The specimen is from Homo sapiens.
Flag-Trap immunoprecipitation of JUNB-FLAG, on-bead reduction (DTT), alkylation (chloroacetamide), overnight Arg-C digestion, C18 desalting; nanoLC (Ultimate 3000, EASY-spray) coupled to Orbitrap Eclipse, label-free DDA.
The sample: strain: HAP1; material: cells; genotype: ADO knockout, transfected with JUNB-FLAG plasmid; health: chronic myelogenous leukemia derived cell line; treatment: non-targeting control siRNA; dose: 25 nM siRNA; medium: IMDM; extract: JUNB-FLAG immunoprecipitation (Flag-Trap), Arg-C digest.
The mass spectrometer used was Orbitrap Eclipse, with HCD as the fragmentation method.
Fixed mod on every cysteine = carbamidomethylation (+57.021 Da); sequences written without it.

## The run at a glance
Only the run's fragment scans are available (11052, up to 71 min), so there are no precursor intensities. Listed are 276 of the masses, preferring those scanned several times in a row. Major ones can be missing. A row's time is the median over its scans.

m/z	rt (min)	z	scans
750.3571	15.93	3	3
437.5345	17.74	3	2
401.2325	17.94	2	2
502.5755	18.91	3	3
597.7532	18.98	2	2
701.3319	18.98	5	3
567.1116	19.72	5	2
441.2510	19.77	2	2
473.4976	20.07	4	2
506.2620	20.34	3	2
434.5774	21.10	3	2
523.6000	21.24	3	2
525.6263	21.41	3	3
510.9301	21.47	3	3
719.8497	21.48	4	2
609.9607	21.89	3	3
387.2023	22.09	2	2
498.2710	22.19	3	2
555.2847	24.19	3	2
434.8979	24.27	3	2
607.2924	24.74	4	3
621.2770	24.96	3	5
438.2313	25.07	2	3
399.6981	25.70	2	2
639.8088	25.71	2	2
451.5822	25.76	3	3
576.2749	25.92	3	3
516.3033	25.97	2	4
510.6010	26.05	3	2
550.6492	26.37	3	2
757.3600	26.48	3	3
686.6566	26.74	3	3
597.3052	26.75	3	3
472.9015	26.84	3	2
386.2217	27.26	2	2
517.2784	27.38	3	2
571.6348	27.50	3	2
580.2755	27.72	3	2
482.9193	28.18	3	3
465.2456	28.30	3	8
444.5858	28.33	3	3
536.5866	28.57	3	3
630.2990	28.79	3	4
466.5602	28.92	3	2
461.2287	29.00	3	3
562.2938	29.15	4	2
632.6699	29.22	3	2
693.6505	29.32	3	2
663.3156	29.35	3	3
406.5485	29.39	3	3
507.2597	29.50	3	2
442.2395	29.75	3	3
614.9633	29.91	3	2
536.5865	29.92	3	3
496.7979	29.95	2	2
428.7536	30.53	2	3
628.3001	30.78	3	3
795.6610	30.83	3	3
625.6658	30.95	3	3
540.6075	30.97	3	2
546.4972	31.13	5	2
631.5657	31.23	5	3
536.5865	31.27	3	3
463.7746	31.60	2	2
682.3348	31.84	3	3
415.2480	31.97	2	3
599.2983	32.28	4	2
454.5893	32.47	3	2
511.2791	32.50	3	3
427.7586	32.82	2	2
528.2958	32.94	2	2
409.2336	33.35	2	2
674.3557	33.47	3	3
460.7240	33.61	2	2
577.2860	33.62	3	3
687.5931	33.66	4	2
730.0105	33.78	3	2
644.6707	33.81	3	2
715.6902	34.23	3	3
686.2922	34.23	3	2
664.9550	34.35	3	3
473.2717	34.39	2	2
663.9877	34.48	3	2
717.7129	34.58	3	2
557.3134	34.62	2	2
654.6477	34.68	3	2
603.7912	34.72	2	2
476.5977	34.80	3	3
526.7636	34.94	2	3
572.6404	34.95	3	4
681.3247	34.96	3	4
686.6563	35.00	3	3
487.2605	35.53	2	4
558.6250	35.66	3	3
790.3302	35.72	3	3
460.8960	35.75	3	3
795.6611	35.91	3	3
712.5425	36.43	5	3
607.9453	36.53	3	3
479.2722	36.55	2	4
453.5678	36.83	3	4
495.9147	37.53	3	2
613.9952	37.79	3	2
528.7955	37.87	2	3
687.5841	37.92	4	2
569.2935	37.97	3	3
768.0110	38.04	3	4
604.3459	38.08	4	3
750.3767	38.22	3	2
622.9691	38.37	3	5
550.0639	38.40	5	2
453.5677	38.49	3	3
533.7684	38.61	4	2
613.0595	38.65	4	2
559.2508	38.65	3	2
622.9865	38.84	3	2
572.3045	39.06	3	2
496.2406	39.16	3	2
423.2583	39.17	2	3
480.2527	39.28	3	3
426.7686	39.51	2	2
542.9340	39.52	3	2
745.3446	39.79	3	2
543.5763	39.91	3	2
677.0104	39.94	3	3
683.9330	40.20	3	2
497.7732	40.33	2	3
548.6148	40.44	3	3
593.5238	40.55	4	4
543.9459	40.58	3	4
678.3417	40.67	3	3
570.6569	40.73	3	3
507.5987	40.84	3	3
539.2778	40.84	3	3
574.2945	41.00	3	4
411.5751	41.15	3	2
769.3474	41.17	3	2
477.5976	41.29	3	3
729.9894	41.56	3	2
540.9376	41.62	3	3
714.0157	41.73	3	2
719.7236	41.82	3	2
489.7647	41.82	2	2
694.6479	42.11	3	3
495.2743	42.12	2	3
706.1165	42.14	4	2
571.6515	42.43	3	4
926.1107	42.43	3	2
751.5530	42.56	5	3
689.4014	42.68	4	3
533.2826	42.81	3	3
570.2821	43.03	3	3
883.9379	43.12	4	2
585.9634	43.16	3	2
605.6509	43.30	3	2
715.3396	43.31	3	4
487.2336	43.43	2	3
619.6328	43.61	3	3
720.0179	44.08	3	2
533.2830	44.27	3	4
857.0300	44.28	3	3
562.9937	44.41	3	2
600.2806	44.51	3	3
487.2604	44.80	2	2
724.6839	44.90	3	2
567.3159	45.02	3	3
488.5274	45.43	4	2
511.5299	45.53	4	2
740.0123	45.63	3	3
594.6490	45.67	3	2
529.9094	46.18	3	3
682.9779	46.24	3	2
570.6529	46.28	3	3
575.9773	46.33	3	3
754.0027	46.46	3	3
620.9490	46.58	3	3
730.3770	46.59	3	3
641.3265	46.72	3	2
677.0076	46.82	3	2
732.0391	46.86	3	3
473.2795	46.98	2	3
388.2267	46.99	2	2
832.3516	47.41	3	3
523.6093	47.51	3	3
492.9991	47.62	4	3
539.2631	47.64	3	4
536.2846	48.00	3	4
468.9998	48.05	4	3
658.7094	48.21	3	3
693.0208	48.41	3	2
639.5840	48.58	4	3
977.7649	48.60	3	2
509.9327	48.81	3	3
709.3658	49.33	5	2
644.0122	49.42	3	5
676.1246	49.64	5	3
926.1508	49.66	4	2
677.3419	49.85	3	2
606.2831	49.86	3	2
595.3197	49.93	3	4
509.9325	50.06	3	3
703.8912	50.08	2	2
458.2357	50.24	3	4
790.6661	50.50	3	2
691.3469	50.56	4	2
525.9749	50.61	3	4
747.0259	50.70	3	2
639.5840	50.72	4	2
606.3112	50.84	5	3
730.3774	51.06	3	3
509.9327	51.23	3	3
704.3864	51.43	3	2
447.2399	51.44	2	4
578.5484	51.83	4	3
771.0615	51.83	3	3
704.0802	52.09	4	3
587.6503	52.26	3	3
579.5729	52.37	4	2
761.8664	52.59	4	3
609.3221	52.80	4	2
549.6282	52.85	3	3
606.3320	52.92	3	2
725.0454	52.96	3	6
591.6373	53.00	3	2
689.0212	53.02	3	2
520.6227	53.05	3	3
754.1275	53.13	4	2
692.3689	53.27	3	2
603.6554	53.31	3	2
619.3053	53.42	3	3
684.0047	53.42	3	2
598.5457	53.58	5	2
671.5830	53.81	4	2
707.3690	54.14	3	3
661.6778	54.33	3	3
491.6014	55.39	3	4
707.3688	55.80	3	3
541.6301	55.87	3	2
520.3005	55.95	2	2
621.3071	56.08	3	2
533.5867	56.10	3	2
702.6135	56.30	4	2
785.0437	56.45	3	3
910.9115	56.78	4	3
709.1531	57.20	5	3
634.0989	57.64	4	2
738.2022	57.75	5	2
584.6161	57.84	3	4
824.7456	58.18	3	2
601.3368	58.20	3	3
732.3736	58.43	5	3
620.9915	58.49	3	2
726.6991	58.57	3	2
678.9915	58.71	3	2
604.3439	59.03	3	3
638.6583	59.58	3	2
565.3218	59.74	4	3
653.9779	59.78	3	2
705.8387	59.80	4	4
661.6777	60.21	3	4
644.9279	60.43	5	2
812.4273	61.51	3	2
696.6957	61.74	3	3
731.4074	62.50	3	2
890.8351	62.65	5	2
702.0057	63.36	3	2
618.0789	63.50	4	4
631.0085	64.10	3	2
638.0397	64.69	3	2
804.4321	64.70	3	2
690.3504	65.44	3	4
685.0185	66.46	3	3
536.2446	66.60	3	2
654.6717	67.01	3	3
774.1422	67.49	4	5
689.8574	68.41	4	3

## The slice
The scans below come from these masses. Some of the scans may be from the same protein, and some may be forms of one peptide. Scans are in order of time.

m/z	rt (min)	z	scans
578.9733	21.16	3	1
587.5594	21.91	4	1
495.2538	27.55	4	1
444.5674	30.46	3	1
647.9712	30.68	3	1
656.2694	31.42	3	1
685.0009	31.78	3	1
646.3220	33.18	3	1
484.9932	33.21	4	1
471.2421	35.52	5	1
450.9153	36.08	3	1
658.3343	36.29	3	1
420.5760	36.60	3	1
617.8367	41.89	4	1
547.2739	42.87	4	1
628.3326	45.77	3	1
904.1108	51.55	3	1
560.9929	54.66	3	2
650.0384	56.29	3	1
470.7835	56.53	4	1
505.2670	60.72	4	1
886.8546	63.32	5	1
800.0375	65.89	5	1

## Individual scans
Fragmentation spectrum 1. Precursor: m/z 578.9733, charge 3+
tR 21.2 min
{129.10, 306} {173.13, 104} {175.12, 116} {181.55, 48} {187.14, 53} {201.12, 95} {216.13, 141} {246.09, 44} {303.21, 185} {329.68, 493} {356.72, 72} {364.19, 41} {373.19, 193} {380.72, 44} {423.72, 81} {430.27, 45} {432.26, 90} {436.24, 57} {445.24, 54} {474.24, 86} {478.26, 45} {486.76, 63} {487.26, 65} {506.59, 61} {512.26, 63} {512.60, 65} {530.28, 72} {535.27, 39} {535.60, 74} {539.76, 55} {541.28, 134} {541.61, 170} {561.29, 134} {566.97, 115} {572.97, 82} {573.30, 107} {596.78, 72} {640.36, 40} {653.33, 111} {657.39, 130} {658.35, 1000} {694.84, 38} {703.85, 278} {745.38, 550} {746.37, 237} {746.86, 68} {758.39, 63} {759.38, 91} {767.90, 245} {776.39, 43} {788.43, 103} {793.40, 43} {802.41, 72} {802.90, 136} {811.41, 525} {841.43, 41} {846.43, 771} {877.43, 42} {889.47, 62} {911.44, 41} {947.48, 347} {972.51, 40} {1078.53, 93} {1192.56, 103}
First choice: ISKTLNMTTSPEEKR
Certainty: secure, 99%
Assigned peaks: 173.13 is a2 | 175.12 is y1 | 201.12 is b2 | 216.13 is SK internal | 246.09 is NM internal | 303.21 is y2 | 329.68 is y5²⁺ | 364.19 is y6-H2O²⁺ | 373.19 is y6²⁺ | 423.72 is y7²⁺ | 430.27 is b4 | 432.26 is y3 | 436.24 is b8-H2O²⁺ | 445.24 is b8²⁺ | 474.24 is y8²⁺ | 486.76 is b9-H2O²⁺ | 487.26 is b9-H2O²⁺ 13C | 512.26 is y13³⁺ | 512.60 is y13³⁺ 13C | 530.28 is b10-H2O²⁺ | 539.76 is y9²⁺ | 541.28 is y14³⁺ | 541.61 is y14³⁺ 13C | 561.29 is y4 | 572.97 is precursor-H2O³⁺ | 573.30 is precursor-NH3³⁺ | 596.78 is y10²⁺ | 653.33 is y11²⁺ | 657.39 is b6 | 658.35 is y5 | 694.84 is y12-H2O²⁺ | 703.85 is y12²⁺ | 745.38 is y6 | 759.38 is y13-NH3²⁺ | 767.90 is y13²⁺ | 788.43 is b7 | 802.41 is y14-H2O²⁺ | 802.90 is y14-NH3²⁺ | 811.41 is y14²⁺ | 846.43 is y7 | 889.47 is b8 | 947.48 is y8 | 972.51 is b9-H2O | 1078.53 is y9 | 1192.56 is y10

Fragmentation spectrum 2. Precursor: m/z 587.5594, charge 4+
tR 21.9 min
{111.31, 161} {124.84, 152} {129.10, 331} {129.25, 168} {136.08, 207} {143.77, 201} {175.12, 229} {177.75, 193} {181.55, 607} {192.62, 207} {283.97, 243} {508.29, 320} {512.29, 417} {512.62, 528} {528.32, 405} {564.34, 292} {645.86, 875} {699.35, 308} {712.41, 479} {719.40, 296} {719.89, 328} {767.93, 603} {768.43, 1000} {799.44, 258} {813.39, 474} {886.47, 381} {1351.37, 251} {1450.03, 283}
First choice: KQEQANNPFYIKSSPSPQKR
Certainty: secure, 99%
Assigned peaks: 136.08 is immonium Y | 175.12 is y1 | 512.29 is y13³⁺ | 512.62 is y13³⁺ 13C | 528.32 is y4 | 564.34 is y10²⁺ | 645.86 is y11²⁺ | 699.35 is b6 | 712.41 is y6 | 719.40 is y12²⁺ | 767.93 is y13²⁺ | 768.43 is y13²⁺ 13C | 799.44 is y7 | 813.39 is b7 | 886.47 is y8

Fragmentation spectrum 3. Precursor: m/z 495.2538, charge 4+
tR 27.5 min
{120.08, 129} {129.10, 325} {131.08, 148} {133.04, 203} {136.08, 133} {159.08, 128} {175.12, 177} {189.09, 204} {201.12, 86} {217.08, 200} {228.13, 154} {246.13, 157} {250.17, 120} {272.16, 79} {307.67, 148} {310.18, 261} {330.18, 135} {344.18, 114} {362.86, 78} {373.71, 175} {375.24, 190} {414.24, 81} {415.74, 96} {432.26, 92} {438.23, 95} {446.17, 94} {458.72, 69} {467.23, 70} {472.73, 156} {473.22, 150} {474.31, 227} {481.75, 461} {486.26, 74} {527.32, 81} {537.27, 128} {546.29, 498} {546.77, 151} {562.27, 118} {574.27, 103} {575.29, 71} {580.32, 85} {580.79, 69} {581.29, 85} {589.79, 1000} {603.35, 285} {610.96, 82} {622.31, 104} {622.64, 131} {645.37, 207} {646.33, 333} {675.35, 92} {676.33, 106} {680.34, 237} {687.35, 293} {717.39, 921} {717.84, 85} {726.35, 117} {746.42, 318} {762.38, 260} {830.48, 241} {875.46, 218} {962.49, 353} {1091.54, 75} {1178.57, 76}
First choice: LKDGLCLSESETVNKER
Certainty: secure, 99%
Assigned peaks: 133.04 is immonium C(cam) | 175.12 is y1 | 344.18 is b6²⁺ | 373.71 is y6²⁺ | 414.24 is b4 | 432.26 is y3 | 438.23 is y7²⁺ | 446.17 is DGLC internal | 481.75 is y8²⁺ | 527.32 is b5 | 537.27 is y9-H2O²⁺ | 580.79 is y10-H2O²⁺ | 581.29 is y10-H2O²⁺ 13C | 589.79 is y10²⁺ | 622.31 is y16³⁺ | 622.64 is y16³⁺ 13C | 645.37 is y5 | 646.33 is y11²⁺ | 687.35 is b6 | 717.84 is y12-NH3²⁺ | 726.35 is y12²⁺ | 746.42 is y6 | 875.46 is y7 | 962.49 is y8 | 1091.54 is y9 | 1178.57 is y10
Further peaks fit a co-eluting peptide: SAINEVVTR (2+, m/z 494.77): 159.08 is b2 | 272.16 is b3 | 375.24 is y3 | 474.31 is y4 | 603.35 is y5 | 717.39 is y6 | 830.48 is y7

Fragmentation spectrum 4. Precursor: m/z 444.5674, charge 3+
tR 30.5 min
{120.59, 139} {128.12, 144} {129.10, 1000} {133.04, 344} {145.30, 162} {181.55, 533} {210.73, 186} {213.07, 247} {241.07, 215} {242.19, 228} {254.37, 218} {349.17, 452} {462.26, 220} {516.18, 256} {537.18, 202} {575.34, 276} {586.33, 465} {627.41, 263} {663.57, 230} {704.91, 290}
First choice: CPEEKLLLKDS
Certainty: secure, 99%
Assigned peaks: 133.04 is a1 | 349.17 is y3 | 462.26 is y4 | 516.18 is b4 | 575.34 is y5 | 586.33 is y10²⁺

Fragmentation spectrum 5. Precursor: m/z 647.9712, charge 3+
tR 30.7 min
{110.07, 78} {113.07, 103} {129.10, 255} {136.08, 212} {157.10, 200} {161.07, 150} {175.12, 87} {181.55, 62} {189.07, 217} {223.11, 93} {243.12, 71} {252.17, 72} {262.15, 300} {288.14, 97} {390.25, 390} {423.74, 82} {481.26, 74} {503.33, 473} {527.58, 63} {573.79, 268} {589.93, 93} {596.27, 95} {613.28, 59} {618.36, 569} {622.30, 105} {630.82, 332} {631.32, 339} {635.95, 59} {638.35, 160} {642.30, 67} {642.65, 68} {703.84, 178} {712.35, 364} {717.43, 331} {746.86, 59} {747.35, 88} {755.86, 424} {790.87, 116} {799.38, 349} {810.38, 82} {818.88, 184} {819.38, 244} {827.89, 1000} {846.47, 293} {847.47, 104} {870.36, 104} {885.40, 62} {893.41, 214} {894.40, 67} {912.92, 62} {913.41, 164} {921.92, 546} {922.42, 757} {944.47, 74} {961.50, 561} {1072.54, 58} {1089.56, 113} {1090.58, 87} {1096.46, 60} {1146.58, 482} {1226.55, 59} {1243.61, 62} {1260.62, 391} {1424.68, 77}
First choice: VGMGSSYNGQDEVDIKSR
Certainty: secure, 99%
Assigned peaks: 129.10 is a2 | 136.08 is immonium Y | 157.10 is b2 | 161.07 is GM-CO internal | 175.12 is y1 | 189.07 is GM internal | 252.17 is y4²⁺ | 262.15 is y2 | 288.14 is b3 | 390.25 is y3 | 423.74 is y7²⁺ | 481.26 is y8²⁺ | 503.33 is y4 | 573.79 is y10²⁺ | 618.36 is y5 | 622.30 is y11-NH3²⁺ | 630.82 is y11²⁺ | 631.32 is y11²⁺ 13C | 642.30 is precursor-NH3³⁺ | 703.84 is y12-NH3²⁺ | 712.35 is y12²⁺ | 717.43 is y6 | 746.86 is y13-H2O²⁺ | 747.35 is y13-NH3²⁺ | 755.86 is y13²⁺ | 790.87 is y14-NH3²⁺ | 799.38 is y14²⁺ | 818.88 is y15-H2O²⁺ | 819.38 is y15-NH3²⁺ | 827.89 is y15²⁺ | 846.47 is y7 | 893.41 is y16²⁺ | 912.92 is y17-H2O²⁺ | 913.41 is y17-NH3²⁺ | 921.92 is y17²⁺ | 922.42 is y17²⁺ 13C | 944.47 is y8-NH3 | 961.50 is y8 | 1072.54 is y9-NH3 | 1089.56 is y9 | 1146.58 is y10 | 1243.61 is y11-NH3 | 1260.62 is y11

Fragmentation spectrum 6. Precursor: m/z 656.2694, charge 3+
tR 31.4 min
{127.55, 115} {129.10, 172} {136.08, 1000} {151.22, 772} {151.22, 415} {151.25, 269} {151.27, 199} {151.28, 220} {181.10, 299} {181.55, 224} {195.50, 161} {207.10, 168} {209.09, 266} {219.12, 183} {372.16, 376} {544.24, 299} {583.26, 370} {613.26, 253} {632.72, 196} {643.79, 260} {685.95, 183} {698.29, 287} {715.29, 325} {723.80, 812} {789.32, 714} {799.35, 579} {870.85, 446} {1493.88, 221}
First choice: EPYMCAQCKTDFTCR
Certainty: secure, 99%
Assigned peaks: 136.08 is immonium Y | 209.09 is b2-H2O | 372.16 is b3-H2O | 544.24 is y8²⁺ | 583.26 is y4 | 613.26 is y14³⁺ | 643.79 is y10²⁺ | 698.29 is y5 | 715.29 is y11-NH3²⁺ | 723.80 is y11²⁺ | 789.32 is y12²⁺ | 799.35 is y6 | 870.85 is y13²⁺

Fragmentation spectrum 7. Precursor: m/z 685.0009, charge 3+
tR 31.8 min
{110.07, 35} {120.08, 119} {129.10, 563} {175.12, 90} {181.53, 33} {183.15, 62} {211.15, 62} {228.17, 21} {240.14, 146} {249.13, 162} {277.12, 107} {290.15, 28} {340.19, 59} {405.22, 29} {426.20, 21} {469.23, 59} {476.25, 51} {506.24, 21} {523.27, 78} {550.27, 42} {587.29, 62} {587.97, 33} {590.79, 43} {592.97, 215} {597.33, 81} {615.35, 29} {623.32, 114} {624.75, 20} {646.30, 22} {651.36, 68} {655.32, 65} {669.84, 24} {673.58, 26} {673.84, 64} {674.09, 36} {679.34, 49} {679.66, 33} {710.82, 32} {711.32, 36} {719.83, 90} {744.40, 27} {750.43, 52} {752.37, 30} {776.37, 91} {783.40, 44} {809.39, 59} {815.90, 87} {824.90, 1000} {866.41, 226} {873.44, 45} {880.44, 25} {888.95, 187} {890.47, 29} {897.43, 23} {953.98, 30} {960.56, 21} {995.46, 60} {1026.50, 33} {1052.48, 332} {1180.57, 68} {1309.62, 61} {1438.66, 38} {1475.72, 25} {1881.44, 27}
First choice: FEKPLEEKGEGGEFSVDR
Certainty: probable, 90%
Assigned peaks: 120.08 is immonium F | 175.12 is y1 | 183.15 is PL-CO internal | 211.15 is PL internal | 249.13 is a2 | 277.12 is b2 | 290.15 is y2 | 340.19 is PLE internal | 405.22 is b3 | 469.23 is PLEE internal | 476.25 is y4 | 550.27 is y15³⁺ | 590.79 is y11²⁺ | 592.97 is y16³⁺ | 597.33 is PLEEK internal | 615.35 is b5 | 623.32 is y5 | 646.30 is y12-H2O²⁺ | 655.32 is y12²⁺ | 710.82 is y13-H2O²⁺ | 711.32 is y13-NH3²⁺ | 719.83 is y13²⁺ | 744.40 is b6 | 752.37 is y6 | 776.37 is y14²⁺ | 809.39 is y7 | 815.90 is y15-H2O²⁺ | 824.90 is y15²⁺ | 866.41 is y8 | 873.44 is b7 | 880.44 is y16-NH3²⁺ | 888.95 is y16²⁺ | 995.46 is y9 | 1052.48 is y10 | 1180.57 is y11 | 1309.62 is y12 | 1438.66 is y13

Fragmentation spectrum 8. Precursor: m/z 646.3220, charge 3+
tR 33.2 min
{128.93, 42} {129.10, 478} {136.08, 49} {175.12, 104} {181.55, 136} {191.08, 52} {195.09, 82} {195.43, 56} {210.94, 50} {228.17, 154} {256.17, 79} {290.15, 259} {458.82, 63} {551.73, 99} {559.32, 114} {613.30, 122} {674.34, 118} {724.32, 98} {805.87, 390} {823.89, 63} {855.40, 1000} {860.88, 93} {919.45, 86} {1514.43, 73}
First choice: VKVYTLNEDRQWDDR
Certainty: probable, 90%
Assigned peaks: 136.08 is immonium Y | 175.12 is y1 | 228.17 is b2 | 290.15 is y2 | 551.73 is y8-NH3²⁺ | 613.30 is y14³⁺ | 805.87 is y12²⁺ | 855.40 is y13²⁺ | 919.45 is y14²⁺

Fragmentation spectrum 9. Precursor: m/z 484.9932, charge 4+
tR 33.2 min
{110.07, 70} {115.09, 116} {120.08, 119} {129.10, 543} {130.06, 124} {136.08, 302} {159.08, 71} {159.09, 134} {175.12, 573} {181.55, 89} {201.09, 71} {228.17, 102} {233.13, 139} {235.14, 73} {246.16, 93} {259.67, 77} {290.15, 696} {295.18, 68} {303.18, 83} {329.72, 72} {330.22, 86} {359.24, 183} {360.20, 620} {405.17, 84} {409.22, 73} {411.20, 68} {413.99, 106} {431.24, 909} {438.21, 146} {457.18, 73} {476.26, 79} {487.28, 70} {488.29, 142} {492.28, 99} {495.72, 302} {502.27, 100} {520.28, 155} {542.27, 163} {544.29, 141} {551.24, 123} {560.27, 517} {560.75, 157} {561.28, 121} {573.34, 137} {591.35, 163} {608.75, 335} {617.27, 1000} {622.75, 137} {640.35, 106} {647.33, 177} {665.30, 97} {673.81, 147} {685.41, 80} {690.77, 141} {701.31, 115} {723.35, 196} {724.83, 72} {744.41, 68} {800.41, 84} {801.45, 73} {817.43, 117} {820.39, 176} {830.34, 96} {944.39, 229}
Same neutral mass as scan 8, at another charge and at about the same time. Recurring here: that scan's b2, y1 and y2.
First choice: VKVYTLNEDRQWDDR
Certainty: secure, 99%
Assigned peaks: 136.08 is immonium Y | 159.09 is immonium W | 175.12 is y1 | 228.17 is b2 | 290.15 is y2 | 405.17 is y3 | 438.21 is y6²⁺ | 492.28 is KVYT internal | 495.72 is y7²⁺ | 551.24 is y8-H2O²⁺ | 573.34 is b5-H2O | 591.35 is b5 | 608.75 is y9-NH3²⁺ | 617.27 is y9²⁺ | 665.30 is y10-NH3²⁺ | 673.81 is y10²⁺ | 801.45 is b7-NH3

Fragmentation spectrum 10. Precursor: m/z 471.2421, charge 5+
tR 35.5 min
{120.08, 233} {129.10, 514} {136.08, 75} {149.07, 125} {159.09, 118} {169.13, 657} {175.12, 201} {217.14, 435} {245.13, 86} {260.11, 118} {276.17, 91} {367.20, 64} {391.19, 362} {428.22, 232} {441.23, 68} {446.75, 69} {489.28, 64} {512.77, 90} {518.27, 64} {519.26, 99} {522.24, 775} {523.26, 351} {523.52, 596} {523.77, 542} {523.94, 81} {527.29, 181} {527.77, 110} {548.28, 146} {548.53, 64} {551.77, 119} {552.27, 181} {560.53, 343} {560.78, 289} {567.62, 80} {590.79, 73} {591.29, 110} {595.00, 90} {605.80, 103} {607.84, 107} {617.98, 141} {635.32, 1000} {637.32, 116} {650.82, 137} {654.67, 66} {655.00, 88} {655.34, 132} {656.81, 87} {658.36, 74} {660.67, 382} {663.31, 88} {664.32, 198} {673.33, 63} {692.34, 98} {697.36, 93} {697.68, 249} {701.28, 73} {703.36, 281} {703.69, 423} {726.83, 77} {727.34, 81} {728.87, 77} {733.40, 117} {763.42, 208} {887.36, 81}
First choice: LMQQLREKDDANFKLMSER
Certainty: secure, 99%
Assigned peaks: 120.08 is immonium F | 175.12 is y1 | 217.14 is a2 | 245.13 is b2 | 391.19 is y3 | 512.77 is y8²⁺ | 522.24 is y4 | 527.29 is QLRE internal | 548.28 is y9²⁺ | 605.80 is y10²⁺ | 617.98 is y15³⁺ | 635.32 is y5 | 654.67 is b16³⁺ | 660.67 is y16³⁺ | 663.31 is y11²⁺ | 703.36 is y17³⁺ | 703.69 is y17³⁺ 13C | 763.42 is y6

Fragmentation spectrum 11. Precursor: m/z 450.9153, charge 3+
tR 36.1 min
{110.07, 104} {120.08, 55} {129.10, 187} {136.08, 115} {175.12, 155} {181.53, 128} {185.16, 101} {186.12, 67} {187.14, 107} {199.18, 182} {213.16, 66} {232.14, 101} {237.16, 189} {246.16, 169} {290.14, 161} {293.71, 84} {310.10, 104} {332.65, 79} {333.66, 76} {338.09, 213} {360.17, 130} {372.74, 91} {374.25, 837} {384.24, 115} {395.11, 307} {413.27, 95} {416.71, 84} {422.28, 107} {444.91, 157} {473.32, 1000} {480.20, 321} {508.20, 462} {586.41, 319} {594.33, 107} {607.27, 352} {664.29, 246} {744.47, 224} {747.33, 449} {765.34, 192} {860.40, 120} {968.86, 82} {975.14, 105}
First choice: TYLEEELVKAR
Certainty: probable, 95%
Assigned peaks: 136.08 is immonium Y | 175.12 is y1 | 185.16 is LV-CO internal | 213.16 is LV internal | 237.16 is y4²⁺ | 246.16 is y2 | 293.71 is y5²⁺ | 374.25 is y3 | 444.91 is precursor-H2O³⁺ | 473.32 is y4 | 586.41 is y5 | 747.33 is b6-H2O | 765.34 is b6 | 860.40 is b7-H2O

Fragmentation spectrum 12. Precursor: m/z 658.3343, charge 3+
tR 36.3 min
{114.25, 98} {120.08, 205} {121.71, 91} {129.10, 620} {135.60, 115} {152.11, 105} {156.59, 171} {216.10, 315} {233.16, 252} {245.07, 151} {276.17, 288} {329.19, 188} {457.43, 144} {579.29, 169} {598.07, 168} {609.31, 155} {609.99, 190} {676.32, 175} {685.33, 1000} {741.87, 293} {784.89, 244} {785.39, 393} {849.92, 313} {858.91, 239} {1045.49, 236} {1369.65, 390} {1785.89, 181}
First choice: FKSQLPDLSGPHSYSPGR
Certainty: probable, 90%
Assigned peaks: 120.08 is immonium F | 156.59 is y3-NH3²⁺ | 216.10 is SQ internal | 276.17 is b2 | 579.29 is y5 | 609.31 is y17³⁺ | 685.33 is y13²⁺ | 741.87 is y14²⁺ | 1369.65 is y13

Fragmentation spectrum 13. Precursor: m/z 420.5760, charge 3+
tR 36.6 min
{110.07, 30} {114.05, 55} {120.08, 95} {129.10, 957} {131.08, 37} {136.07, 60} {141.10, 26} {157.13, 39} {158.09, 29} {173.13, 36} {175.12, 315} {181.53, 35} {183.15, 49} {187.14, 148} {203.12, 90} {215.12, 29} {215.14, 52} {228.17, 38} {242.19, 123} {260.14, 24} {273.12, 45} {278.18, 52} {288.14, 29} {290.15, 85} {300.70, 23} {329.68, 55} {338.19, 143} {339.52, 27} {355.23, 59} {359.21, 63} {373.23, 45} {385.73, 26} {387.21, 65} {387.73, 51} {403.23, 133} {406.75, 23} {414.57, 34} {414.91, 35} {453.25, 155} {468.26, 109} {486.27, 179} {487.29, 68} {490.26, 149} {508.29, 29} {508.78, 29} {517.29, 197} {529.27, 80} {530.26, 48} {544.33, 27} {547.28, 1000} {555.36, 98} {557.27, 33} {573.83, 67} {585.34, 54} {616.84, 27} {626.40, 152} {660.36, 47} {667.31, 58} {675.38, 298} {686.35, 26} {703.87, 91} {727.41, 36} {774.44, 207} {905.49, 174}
First choice: (ac)-ALKMVKGSIDR
Certainty: secure, 99%
Assigned peaks: 114.05 is b1 | 158.09 is y1-NH3 | 175.12 is y1 | 228.17 is VK internal | 242.19 is LK internal | 260.14 is KM internal | 273.12 is y2-NH3 | 290.15 is y2 | 329.68 is y6-NH3²⁺ | 338.19 is y6²⁺ | 355.23 is b3 | 359.21 is KMV internal | 373.23 is LKM internal | 385.73 is b7²⁺ | 387.73 is y7²⁺ | 403.23 is y3 | 414.57 is precursor-H2O³⁺ | 414.91 is precursor-H2O³⁺ 13C | 453.25 is y8²⁺ | 468.26 is b4-H2O | 486.27 is b4 | 490.26 is y4 | 508.29 is y9-H2O²⁺ | 508.78 is y9-NH3²⁺ | 517.29 is y9²⁺ | 529.27 is y5-H2O | 530.26 is y5-NH3 | 547.28 is y5 | 573.83 is y10²⁺ | 585.34 is b5 | 675.38 is y6 | 774.44 is y7 | 905.49 is y8

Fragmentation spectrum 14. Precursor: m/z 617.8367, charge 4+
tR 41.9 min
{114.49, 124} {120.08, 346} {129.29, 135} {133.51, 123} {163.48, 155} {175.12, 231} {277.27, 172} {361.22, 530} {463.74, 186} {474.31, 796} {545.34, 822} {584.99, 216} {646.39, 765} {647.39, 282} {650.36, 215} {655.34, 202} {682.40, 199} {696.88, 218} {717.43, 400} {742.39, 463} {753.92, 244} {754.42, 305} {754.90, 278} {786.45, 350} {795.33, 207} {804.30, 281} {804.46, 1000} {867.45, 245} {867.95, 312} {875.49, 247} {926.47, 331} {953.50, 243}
First choice: GVLHTFSPSPKLQNSASATALVSR
Certainty: secure, 99%
Assigned peaks: 120.08 is immonium F | 175.12 is y1 | 361.22 is y3 | 463.74 is b9²⁺ | 474.31 is y4 | 545.34 is y5 | 646.39 is y6 | 650.36 is y13-H2O²⁺ | 696.88 is b13²⁺ | 717.43 is y7 | 742.39 is b7 | 753.92 is b14²⁺ | 754.42 is b14²⁺ 13C | 786.45 is y8-H2O | 804.46 is y8 | 867.45 is b17-H2O²⁺ | 867.95 is b17-NH3²⁺ | 875.49 is y9 | 926.47 is b9 | 953.50 is b19-H2O²⁺

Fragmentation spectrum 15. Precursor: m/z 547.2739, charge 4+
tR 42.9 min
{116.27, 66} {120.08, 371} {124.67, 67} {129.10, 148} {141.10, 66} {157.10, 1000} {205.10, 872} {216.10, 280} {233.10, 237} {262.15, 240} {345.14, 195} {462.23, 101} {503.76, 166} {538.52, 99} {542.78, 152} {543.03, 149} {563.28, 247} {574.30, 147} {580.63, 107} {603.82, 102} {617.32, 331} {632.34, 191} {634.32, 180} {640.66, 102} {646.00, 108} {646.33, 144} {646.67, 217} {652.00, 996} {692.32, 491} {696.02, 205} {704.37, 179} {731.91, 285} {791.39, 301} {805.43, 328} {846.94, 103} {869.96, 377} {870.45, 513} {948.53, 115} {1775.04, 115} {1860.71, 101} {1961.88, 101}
First choice: TMSQEFSKLQSKVETAESR
Certainty: secure, 99%
Assigned peaks: 120.08 is immonium F | 205.10 is a2 | 216.10 is SQ internal | 233.10 is b2 | 262.15 is y2 | 345.14 is SQE internal | 462.23 is y4 | 563.28 is y5 | 652.00 is y17³⁺ | 692.32 is y6 | 791.39 is y7 | 805.43 is y14²⁺ | 869.96 is y15²⁺ | 870.45 is y15²⁺ 13C

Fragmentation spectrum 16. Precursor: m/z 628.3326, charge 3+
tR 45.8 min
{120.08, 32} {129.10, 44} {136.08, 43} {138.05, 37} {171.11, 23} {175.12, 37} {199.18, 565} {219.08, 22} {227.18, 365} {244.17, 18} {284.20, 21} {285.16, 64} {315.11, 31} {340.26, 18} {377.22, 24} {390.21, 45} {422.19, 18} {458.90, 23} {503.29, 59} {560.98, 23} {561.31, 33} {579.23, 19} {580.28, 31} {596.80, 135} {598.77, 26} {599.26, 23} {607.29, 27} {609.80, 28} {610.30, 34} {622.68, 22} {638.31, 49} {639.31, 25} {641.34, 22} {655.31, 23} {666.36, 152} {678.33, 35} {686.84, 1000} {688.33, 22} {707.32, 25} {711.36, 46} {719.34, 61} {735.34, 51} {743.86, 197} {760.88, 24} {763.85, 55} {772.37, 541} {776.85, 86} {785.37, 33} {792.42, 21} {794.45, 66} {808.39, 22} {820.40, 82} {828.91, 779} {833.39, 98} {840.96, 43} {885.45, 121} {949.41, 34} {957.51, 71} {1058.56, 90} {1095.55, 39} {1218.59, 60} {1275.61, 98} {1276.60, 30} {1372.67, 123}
First choice: ILIGNPGCTYKYLNTR
Certainty: secure, 99%
Assigned peaks: 136.08 is immonium Y | 171.11 is IG internal | 175.12 is y1 | 199.18 is a2 | 227.18 is b2 | 284.20 is LIG internal | 285.16 is IGN internal | 315.11 is PGC internal | 340.26 is b3 | 390.21 is y3 | 503.29 is y4 | 579.23 is PGCTY internal | 609.80 is y9²⁺ | 610.30 is y9²⁺ 13C | 638.31 is y10²⁺ | 666.36 is y5 | 686.84 is y11²⁺ | 707.32 is PGCTYK internal | 735.34 is y12-NH3²⁺ | 743.86 is y12²⁺ | 763.85 is y13-NH3²⁺ | 772.37 is y13²⁺ | 794.45 is y6 | 808.39 is b8-NH3 | 820.40 is y14-NH3²⁺ | 828.91 is y14²⁺ | 885.45 is y15²⁺ | 957.51 is y7 | 1058.56 is y8 | 1218.59 is y9 | 1275.61 is y10 | 1372.67 is y11

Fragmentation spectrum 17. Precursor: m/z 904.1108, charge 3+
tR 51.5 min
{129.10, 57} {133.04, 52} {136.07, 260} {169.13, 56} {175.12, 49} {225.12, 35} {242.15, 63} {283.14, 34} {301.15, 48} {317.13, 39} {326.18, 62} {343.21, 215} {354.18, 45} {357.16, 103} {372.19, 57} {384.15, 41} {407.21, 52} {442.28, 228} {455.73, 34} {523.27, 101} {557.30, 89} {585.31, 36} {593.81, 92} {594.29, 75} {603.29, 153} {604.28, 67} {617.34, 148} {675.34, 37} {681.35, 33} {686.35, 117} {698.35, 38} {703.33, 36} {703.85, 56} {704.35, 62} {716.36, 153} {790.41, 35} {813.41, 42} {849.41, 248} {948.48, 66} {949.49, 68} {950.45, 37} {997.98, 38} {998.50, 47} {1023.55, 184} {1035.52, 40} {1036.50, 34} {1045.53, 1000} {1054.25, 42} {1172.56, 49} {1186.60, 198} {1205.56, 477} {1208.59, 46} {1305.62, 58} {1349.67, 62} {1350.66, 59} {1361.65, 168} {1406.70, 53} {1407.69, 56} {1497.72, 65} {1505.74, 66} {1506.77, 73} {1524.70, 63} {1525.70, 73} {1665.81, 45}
First choice: AGATASKEPPLYYGVCPVYEDVPAR
Certainty: secure, 99%
Assigned peaks: 133.04 is immonium C(cam) | 136.07 is immonium Y | 175.12 is y1 | 283.14 is b4-H2O | 301.15 is b4 | 317.13 is GVC internal | 326.18 is y3-NH3 | 343.21 is y3 | 354.18 is b5-H2O | 357.16 is VCP internal | 372.19 is b5 | 384.15 is YYG internal | 407.21 is b9²⁺ | 442.28 is y4 | 455.73 is b10²⁺ | 523.27 is y9²⁺ | 557.30 is y5 | 593.81 is b12²⁺ | 594.29 is PLYYG internal | 603.29 is y10²⁺ | 675.34 is b13²⁺ | 686.35 is y6 | 698.35 is b8-H2O | 703.33 is PVYEDV internal | 703.85 is b14²⁺ | 704.35 is b14²⁺ 13C | 716.36 is b8 | 813.41 is b9 | 849.41 is y7 | 948.48 is y8 | 949.49 is y8 13C | 997.98 is y17²⁺ | 1023.55 is b11 | 1045.53 is y9 | 1186.60 is b12 | 1205.56 is y10 | 1349.67 is b13 | 1361.65 is y12 | 1406.70 is b14 | 1407.69 is b14 13C | 1505.74 is b15 | 1524.70 is y13 | 1525.70 is y13 13C | 1665.81 is b16

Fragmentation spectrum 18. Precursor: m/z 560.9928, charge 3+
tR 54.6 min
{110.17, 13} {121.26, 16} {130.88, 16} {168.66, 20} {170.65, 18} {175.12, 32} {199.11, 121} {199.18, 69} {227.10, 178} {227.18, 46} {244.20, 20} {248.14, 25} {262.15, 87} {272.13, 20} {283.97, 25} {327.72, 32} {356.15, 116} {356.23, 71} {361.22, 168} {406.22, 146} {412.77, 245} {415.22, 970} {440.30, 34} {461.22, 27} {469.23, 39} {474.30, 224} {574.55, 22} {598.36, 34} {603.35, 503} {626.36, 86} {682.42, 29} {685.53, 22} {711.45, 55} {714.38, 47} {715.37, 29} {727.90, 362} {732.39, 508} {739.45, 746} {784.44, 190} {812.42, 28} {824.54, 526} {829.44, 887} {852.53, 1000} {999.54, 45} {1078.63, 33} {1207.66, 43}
First choice: ILGRELGLPEELVSR
Certainty: secure, 99%
Assigned peaks: 175.12 is y1 | 199.11 is PE-CO internal | 199.18 is a2 | 227.10 is PE internal | 227.18 is b2 | 262.15 is y2 | 356.15 is PEE internal | 361.22 is y3 | 406.22 is y7-H2O²⁺ | 415.22 is y7²⁺ | 440.30 is b4 | 469.23 is LPEE internal | 474.30 is y4 | 603.35 is y5 | 682.42 is b6 | 711.45 is a7 | 714.38 is y6-H2O | 727.90 is y13²⁺ | 732.39 is y6 | 739.45 is b7 | 784.44 is y14²⁺ | 812.42 is y7-NH3 | 824.54 is a8 | 829.44 is y7 | 852.53 is b8 | 999.54 is y9 | 1078.63 is b10 | 1207.66 is b11

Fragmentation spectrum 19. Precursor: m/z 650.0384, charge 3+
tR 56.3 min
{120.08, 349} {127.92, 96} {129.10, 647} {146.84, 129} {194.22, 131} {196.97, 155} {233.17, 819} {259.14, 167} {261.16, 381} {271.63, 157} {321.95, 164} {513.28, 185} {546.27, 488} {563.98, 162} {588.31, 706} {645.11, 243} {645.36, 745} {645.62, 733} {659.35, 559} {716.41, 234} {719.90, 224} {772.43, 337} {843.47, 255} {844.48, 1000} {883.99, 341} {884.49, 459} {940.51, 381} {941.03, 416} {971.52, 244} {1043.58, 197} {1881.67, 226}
First choice: FIFEKKLAQALLEQGGR
Certainty: probable, 90%
Assigned peaks: 120.08 is immonium F | 233.17 is a2 | 261.16 is b2 | 546.27 is y5 | 659.35 is y6 | 772.43 is y7 | 843.47 is y8 | 844.48 is y15²⁺ | 971.52 is y9

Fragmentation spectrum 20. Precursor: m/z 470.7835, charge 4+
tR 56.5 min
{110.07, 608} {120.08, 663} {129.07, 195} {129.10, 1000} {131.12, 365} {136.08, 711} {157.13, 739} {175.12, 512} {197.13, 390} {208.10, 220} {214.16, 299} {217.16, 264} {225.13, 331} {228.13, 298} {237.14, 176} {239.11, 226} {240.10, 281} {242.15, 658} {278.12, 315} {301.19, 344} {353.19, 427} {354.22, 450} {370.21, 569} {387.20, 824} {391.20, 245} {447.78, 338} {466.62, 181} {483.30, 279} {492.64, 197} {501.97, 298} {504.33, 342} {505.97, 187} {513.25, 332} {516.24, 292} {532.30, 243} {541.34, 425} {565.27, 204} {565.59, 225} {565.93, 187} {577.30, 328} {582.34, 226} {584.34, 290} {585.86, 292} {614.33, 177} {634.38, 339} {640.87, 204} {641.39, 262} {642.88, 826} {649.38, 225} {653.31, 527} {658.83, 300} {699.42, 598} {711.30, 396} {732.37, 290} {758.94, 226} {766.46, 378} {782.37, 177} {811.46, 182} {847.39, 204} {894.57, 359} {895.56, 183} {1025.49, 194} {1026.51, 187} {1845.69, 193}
First choice: IQQILNYIKGNLKHVV
Certainty: secure, 99%
Assigned peaks: 110.07 is immonium H | 136.08 is immonium Y | 214.16 is a2 | 217.16 is y2 | 225.13 is b2-NH3 | 242.15 is b2 | 353.19 is b3-NH3 | 354.22 is y3 | 370.21 is b3 | 447.78 is y8²⁺ | 483.30 is b4 | 504.33 is y9²⁺ | 585.86 is y10²⁺ | 642.88 is y11²⁺ | 699.42 is y12²⁺ | 766.46 is y7

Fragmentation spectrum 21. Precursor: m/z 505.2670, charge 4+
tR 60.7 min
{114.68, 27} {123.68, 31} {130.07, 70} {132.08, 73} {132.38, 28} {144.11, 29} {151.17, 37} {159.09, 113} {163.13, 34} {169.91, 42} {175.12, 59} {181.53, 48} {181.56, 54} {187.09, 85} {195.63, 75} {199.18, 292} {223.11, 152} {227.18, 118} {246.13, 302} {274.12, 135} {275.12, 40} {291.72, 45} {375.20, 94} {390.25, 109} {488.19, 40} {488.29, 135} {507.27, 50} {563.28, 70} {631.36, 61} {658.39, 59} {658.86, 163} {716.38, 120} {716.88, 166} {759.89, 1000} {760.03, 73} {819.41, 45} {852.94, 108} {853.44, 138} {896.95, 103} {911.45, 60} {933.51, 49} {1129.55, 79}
First choice: LLSWSDNWREILDSKR
Certainty: probable, 90%
Assigned peaks: 159.09 is immonium W | 175.12 is y1 | 195.63 is y3²⁺ | 199.18 is a2 | 227.18 is b2 | 246.13 is SW-CO internal | 274.12 is SW internal | 390.25 is y3 | 658.86 is y10²⁺ | 716.38 is y11²⁺ | 716.88 is y11²⁺ 13C | 759.89 is y12²⁺ | 852.94 is y13²⁺ | 853.44 is y13²⁺ 13C

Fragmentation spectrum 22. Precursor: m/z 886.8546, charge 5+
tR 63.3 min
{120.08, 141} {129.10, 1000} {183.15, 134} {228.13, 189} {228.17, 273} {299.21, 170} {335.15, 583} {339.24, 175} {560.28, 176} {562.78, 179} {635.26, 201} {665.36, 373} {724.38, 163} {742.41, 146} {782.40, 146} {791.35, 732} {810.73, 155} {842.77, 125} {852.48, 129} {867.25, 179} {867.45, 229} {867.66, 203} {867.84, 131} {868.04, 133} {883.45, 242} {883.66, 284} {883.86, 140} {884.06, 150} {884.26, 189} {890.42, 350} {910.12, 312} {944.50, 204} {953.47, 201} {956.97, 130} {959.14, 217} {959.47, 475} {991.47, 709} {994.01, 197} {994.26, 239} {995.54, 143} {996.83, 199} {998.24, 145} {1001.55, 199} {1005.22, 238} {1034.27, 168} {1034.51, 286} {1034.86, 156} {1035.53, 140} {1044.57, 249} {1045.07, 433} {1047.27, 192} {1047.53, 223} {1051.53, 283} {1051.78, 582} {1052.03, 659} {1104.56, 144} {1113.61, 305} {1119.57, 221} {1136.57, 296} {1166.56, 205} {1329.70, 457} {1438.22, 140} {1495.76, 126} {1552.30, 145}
First choice: VKACTTEEDQEKLMQITSLHSLNAFLLPIKTVGVQGDCR
Certainty: probable, 90%
Assigned peaks: 120.08 is immonium F | 228.13 is LN internal | 228.17 is b2 | 299.21 is b3 | 335.15 is y2 | 339.24 is PIK internal | 560.28 is b5 | 635.26 is y5 | 665.36 is y12²⁺ | 742.41 is y20³⁺ | 791.35 is y7 | 810.73 is b21³⁺ | 883.45 is precursor-NH3⁵⁺ | 890.42 is y8 | 910.12 is b24³⁺ | 944.50 is y17²⁺ | 959.14 is b25³⁺ | 959.47 is b25³⁺ 13C | 991.47 is y9 | 996.83 is b26³⁺ | 1044.57 is y19²⁺ | 1045.07 is y19²⁺ 13C | 1104.56 is b29³⁺ | 1119.57 is y10 | 1329.70 is y12 | 1438.22 is b25²⁺

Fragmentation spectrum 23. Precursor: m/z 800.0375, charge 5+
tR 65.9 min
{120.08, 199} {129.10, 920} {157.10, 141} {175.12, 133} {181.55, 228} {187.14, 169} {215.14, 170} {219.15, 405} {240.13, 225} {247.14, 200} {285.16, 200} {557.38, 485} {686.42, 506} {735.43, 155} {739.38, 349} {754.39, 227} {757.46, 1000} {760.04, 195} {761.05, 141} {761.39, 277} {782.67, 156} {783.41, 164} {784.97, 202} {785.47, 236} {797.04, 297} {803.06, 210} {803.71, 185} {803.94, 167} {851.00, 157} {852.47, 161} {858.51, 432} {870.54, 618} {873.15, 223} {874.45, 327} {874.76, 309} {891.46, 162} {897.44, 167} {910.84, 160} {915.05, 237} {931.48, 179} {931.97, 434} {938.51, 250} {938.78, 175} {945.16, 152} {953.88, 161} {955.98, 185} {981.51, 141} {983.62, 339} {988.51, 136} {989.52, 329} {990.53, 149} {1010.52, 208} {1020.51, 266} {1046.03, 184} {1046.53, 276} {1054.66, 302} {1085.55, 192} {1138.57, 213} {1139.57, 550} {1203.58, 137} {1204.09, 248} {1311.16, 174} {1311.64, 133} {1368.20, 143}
First choice: unknown

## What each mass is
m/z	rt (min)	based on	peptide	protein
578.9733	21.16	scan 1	ISKTLNMTTSPEEKR	GMPS
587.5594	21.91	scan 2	KQEQANNPFYIKSSPSPQKR	AP3D1
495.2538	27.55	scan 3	LKDGLCLSESETVNKER	ANKLE2
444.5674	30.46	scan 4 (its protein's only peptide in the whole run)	CPEEKLLLKDS	FBXL19 (rests on one peptide)
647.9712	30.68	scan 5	VGMGSSYNGQDEVDIKSR	FTO
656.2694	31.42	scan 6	EPYMCAQCKTDFTCR	GATAD2A
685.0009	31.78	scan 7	FEKPLEEKGEGGEFSVDR	SERBP1
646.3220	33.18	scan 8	VKVYTLNEDRQWDDR	PPP4R3A (or a close relative)
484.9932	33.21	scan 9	VKVYTLNEDRQWDDR	PPP4R3A (or a close relative)
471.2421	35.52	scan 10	LMQQLREKDDANFKLMSER	RNF20
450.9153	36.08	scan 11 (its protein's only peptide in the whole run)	TYLEEELVKAR	ITPKC (rests on one peptide)
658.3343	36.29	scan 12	FKSQLPDLSGPHSYSPGR	ANKLE2
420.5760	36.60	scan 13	(ac)-ALKMVKGSIDR	AP3D1
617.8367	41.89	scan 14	GVLHTFSPSPKLQNSASATALVSR	GATAD2A
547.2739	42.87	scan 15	TMSQEFSKLQSKVETAESR	RNF20
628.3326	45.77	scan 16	ILIGNPGCTYKYLNTR	FTO
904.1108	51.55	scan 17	AGATASKEPPLYYGVCPVYEDVPAR	ANKLE2
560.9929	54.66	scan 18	ILGRELGLPEELVSR	GMPS
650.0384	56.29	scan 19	FIFEKKLAQALLEQGGR	ANKLE2
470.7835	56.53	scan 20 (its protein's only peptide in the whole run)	IQQILNYIKGNLKHVV	HDAC8 (rests on one peptide)
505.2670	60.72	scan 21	LLSWSDNWREILDSKR	NT5C
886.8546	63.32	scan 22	VKACTTEEDQEKLMQITSLHSLNAFLLPIKTVGVQGDCR	GMPS
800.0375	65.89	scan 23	unassigned	-

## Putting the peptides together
- Scans 1, 18 and 22: 3 peptides of GMP synthase [glutamine-hydrolyzing] (GMPS, P49915). These scans cover residues 323-337, 421-435 and 486-524 of its 693 residues.
- Scans 2 and 13: 2 peptides of AP-3 complex subunit delta-1 (AP3D1, O14617). These scans cover residues 2-12 and 673-692 of its 1153 residues.
- Scans 3, 12, 17 and 19: 4 peptides of Ankyrin repeat and LEM domain-containing protein 2 (ANKLE2, Q86XL3). These scans cover residues 100-116, 188-212, 281-297 and 882-899 of its 938 residues.
- Scans 5 and 16: 2 peptides of Alpha-ketoglutarate-dependent dioxygenase FTO (FTO, Q9C0B1). These scans cover residues 97-112 and 179-196 of its 505 residues.
- Scans 6 and 14: 2 peptides of Transcriptional repressor p66-alpha (GATAD2A, Q86YP4). These scans cover residues 413-427 and 540-563 of its 633 residues.
- Scans 10 and 15: 2 peptides of E3 ubiquitin-protein ligase BRE1A (RNF20, Q5VTR2). These scans cover residues 245-263 and 749-767 of its 975 residues.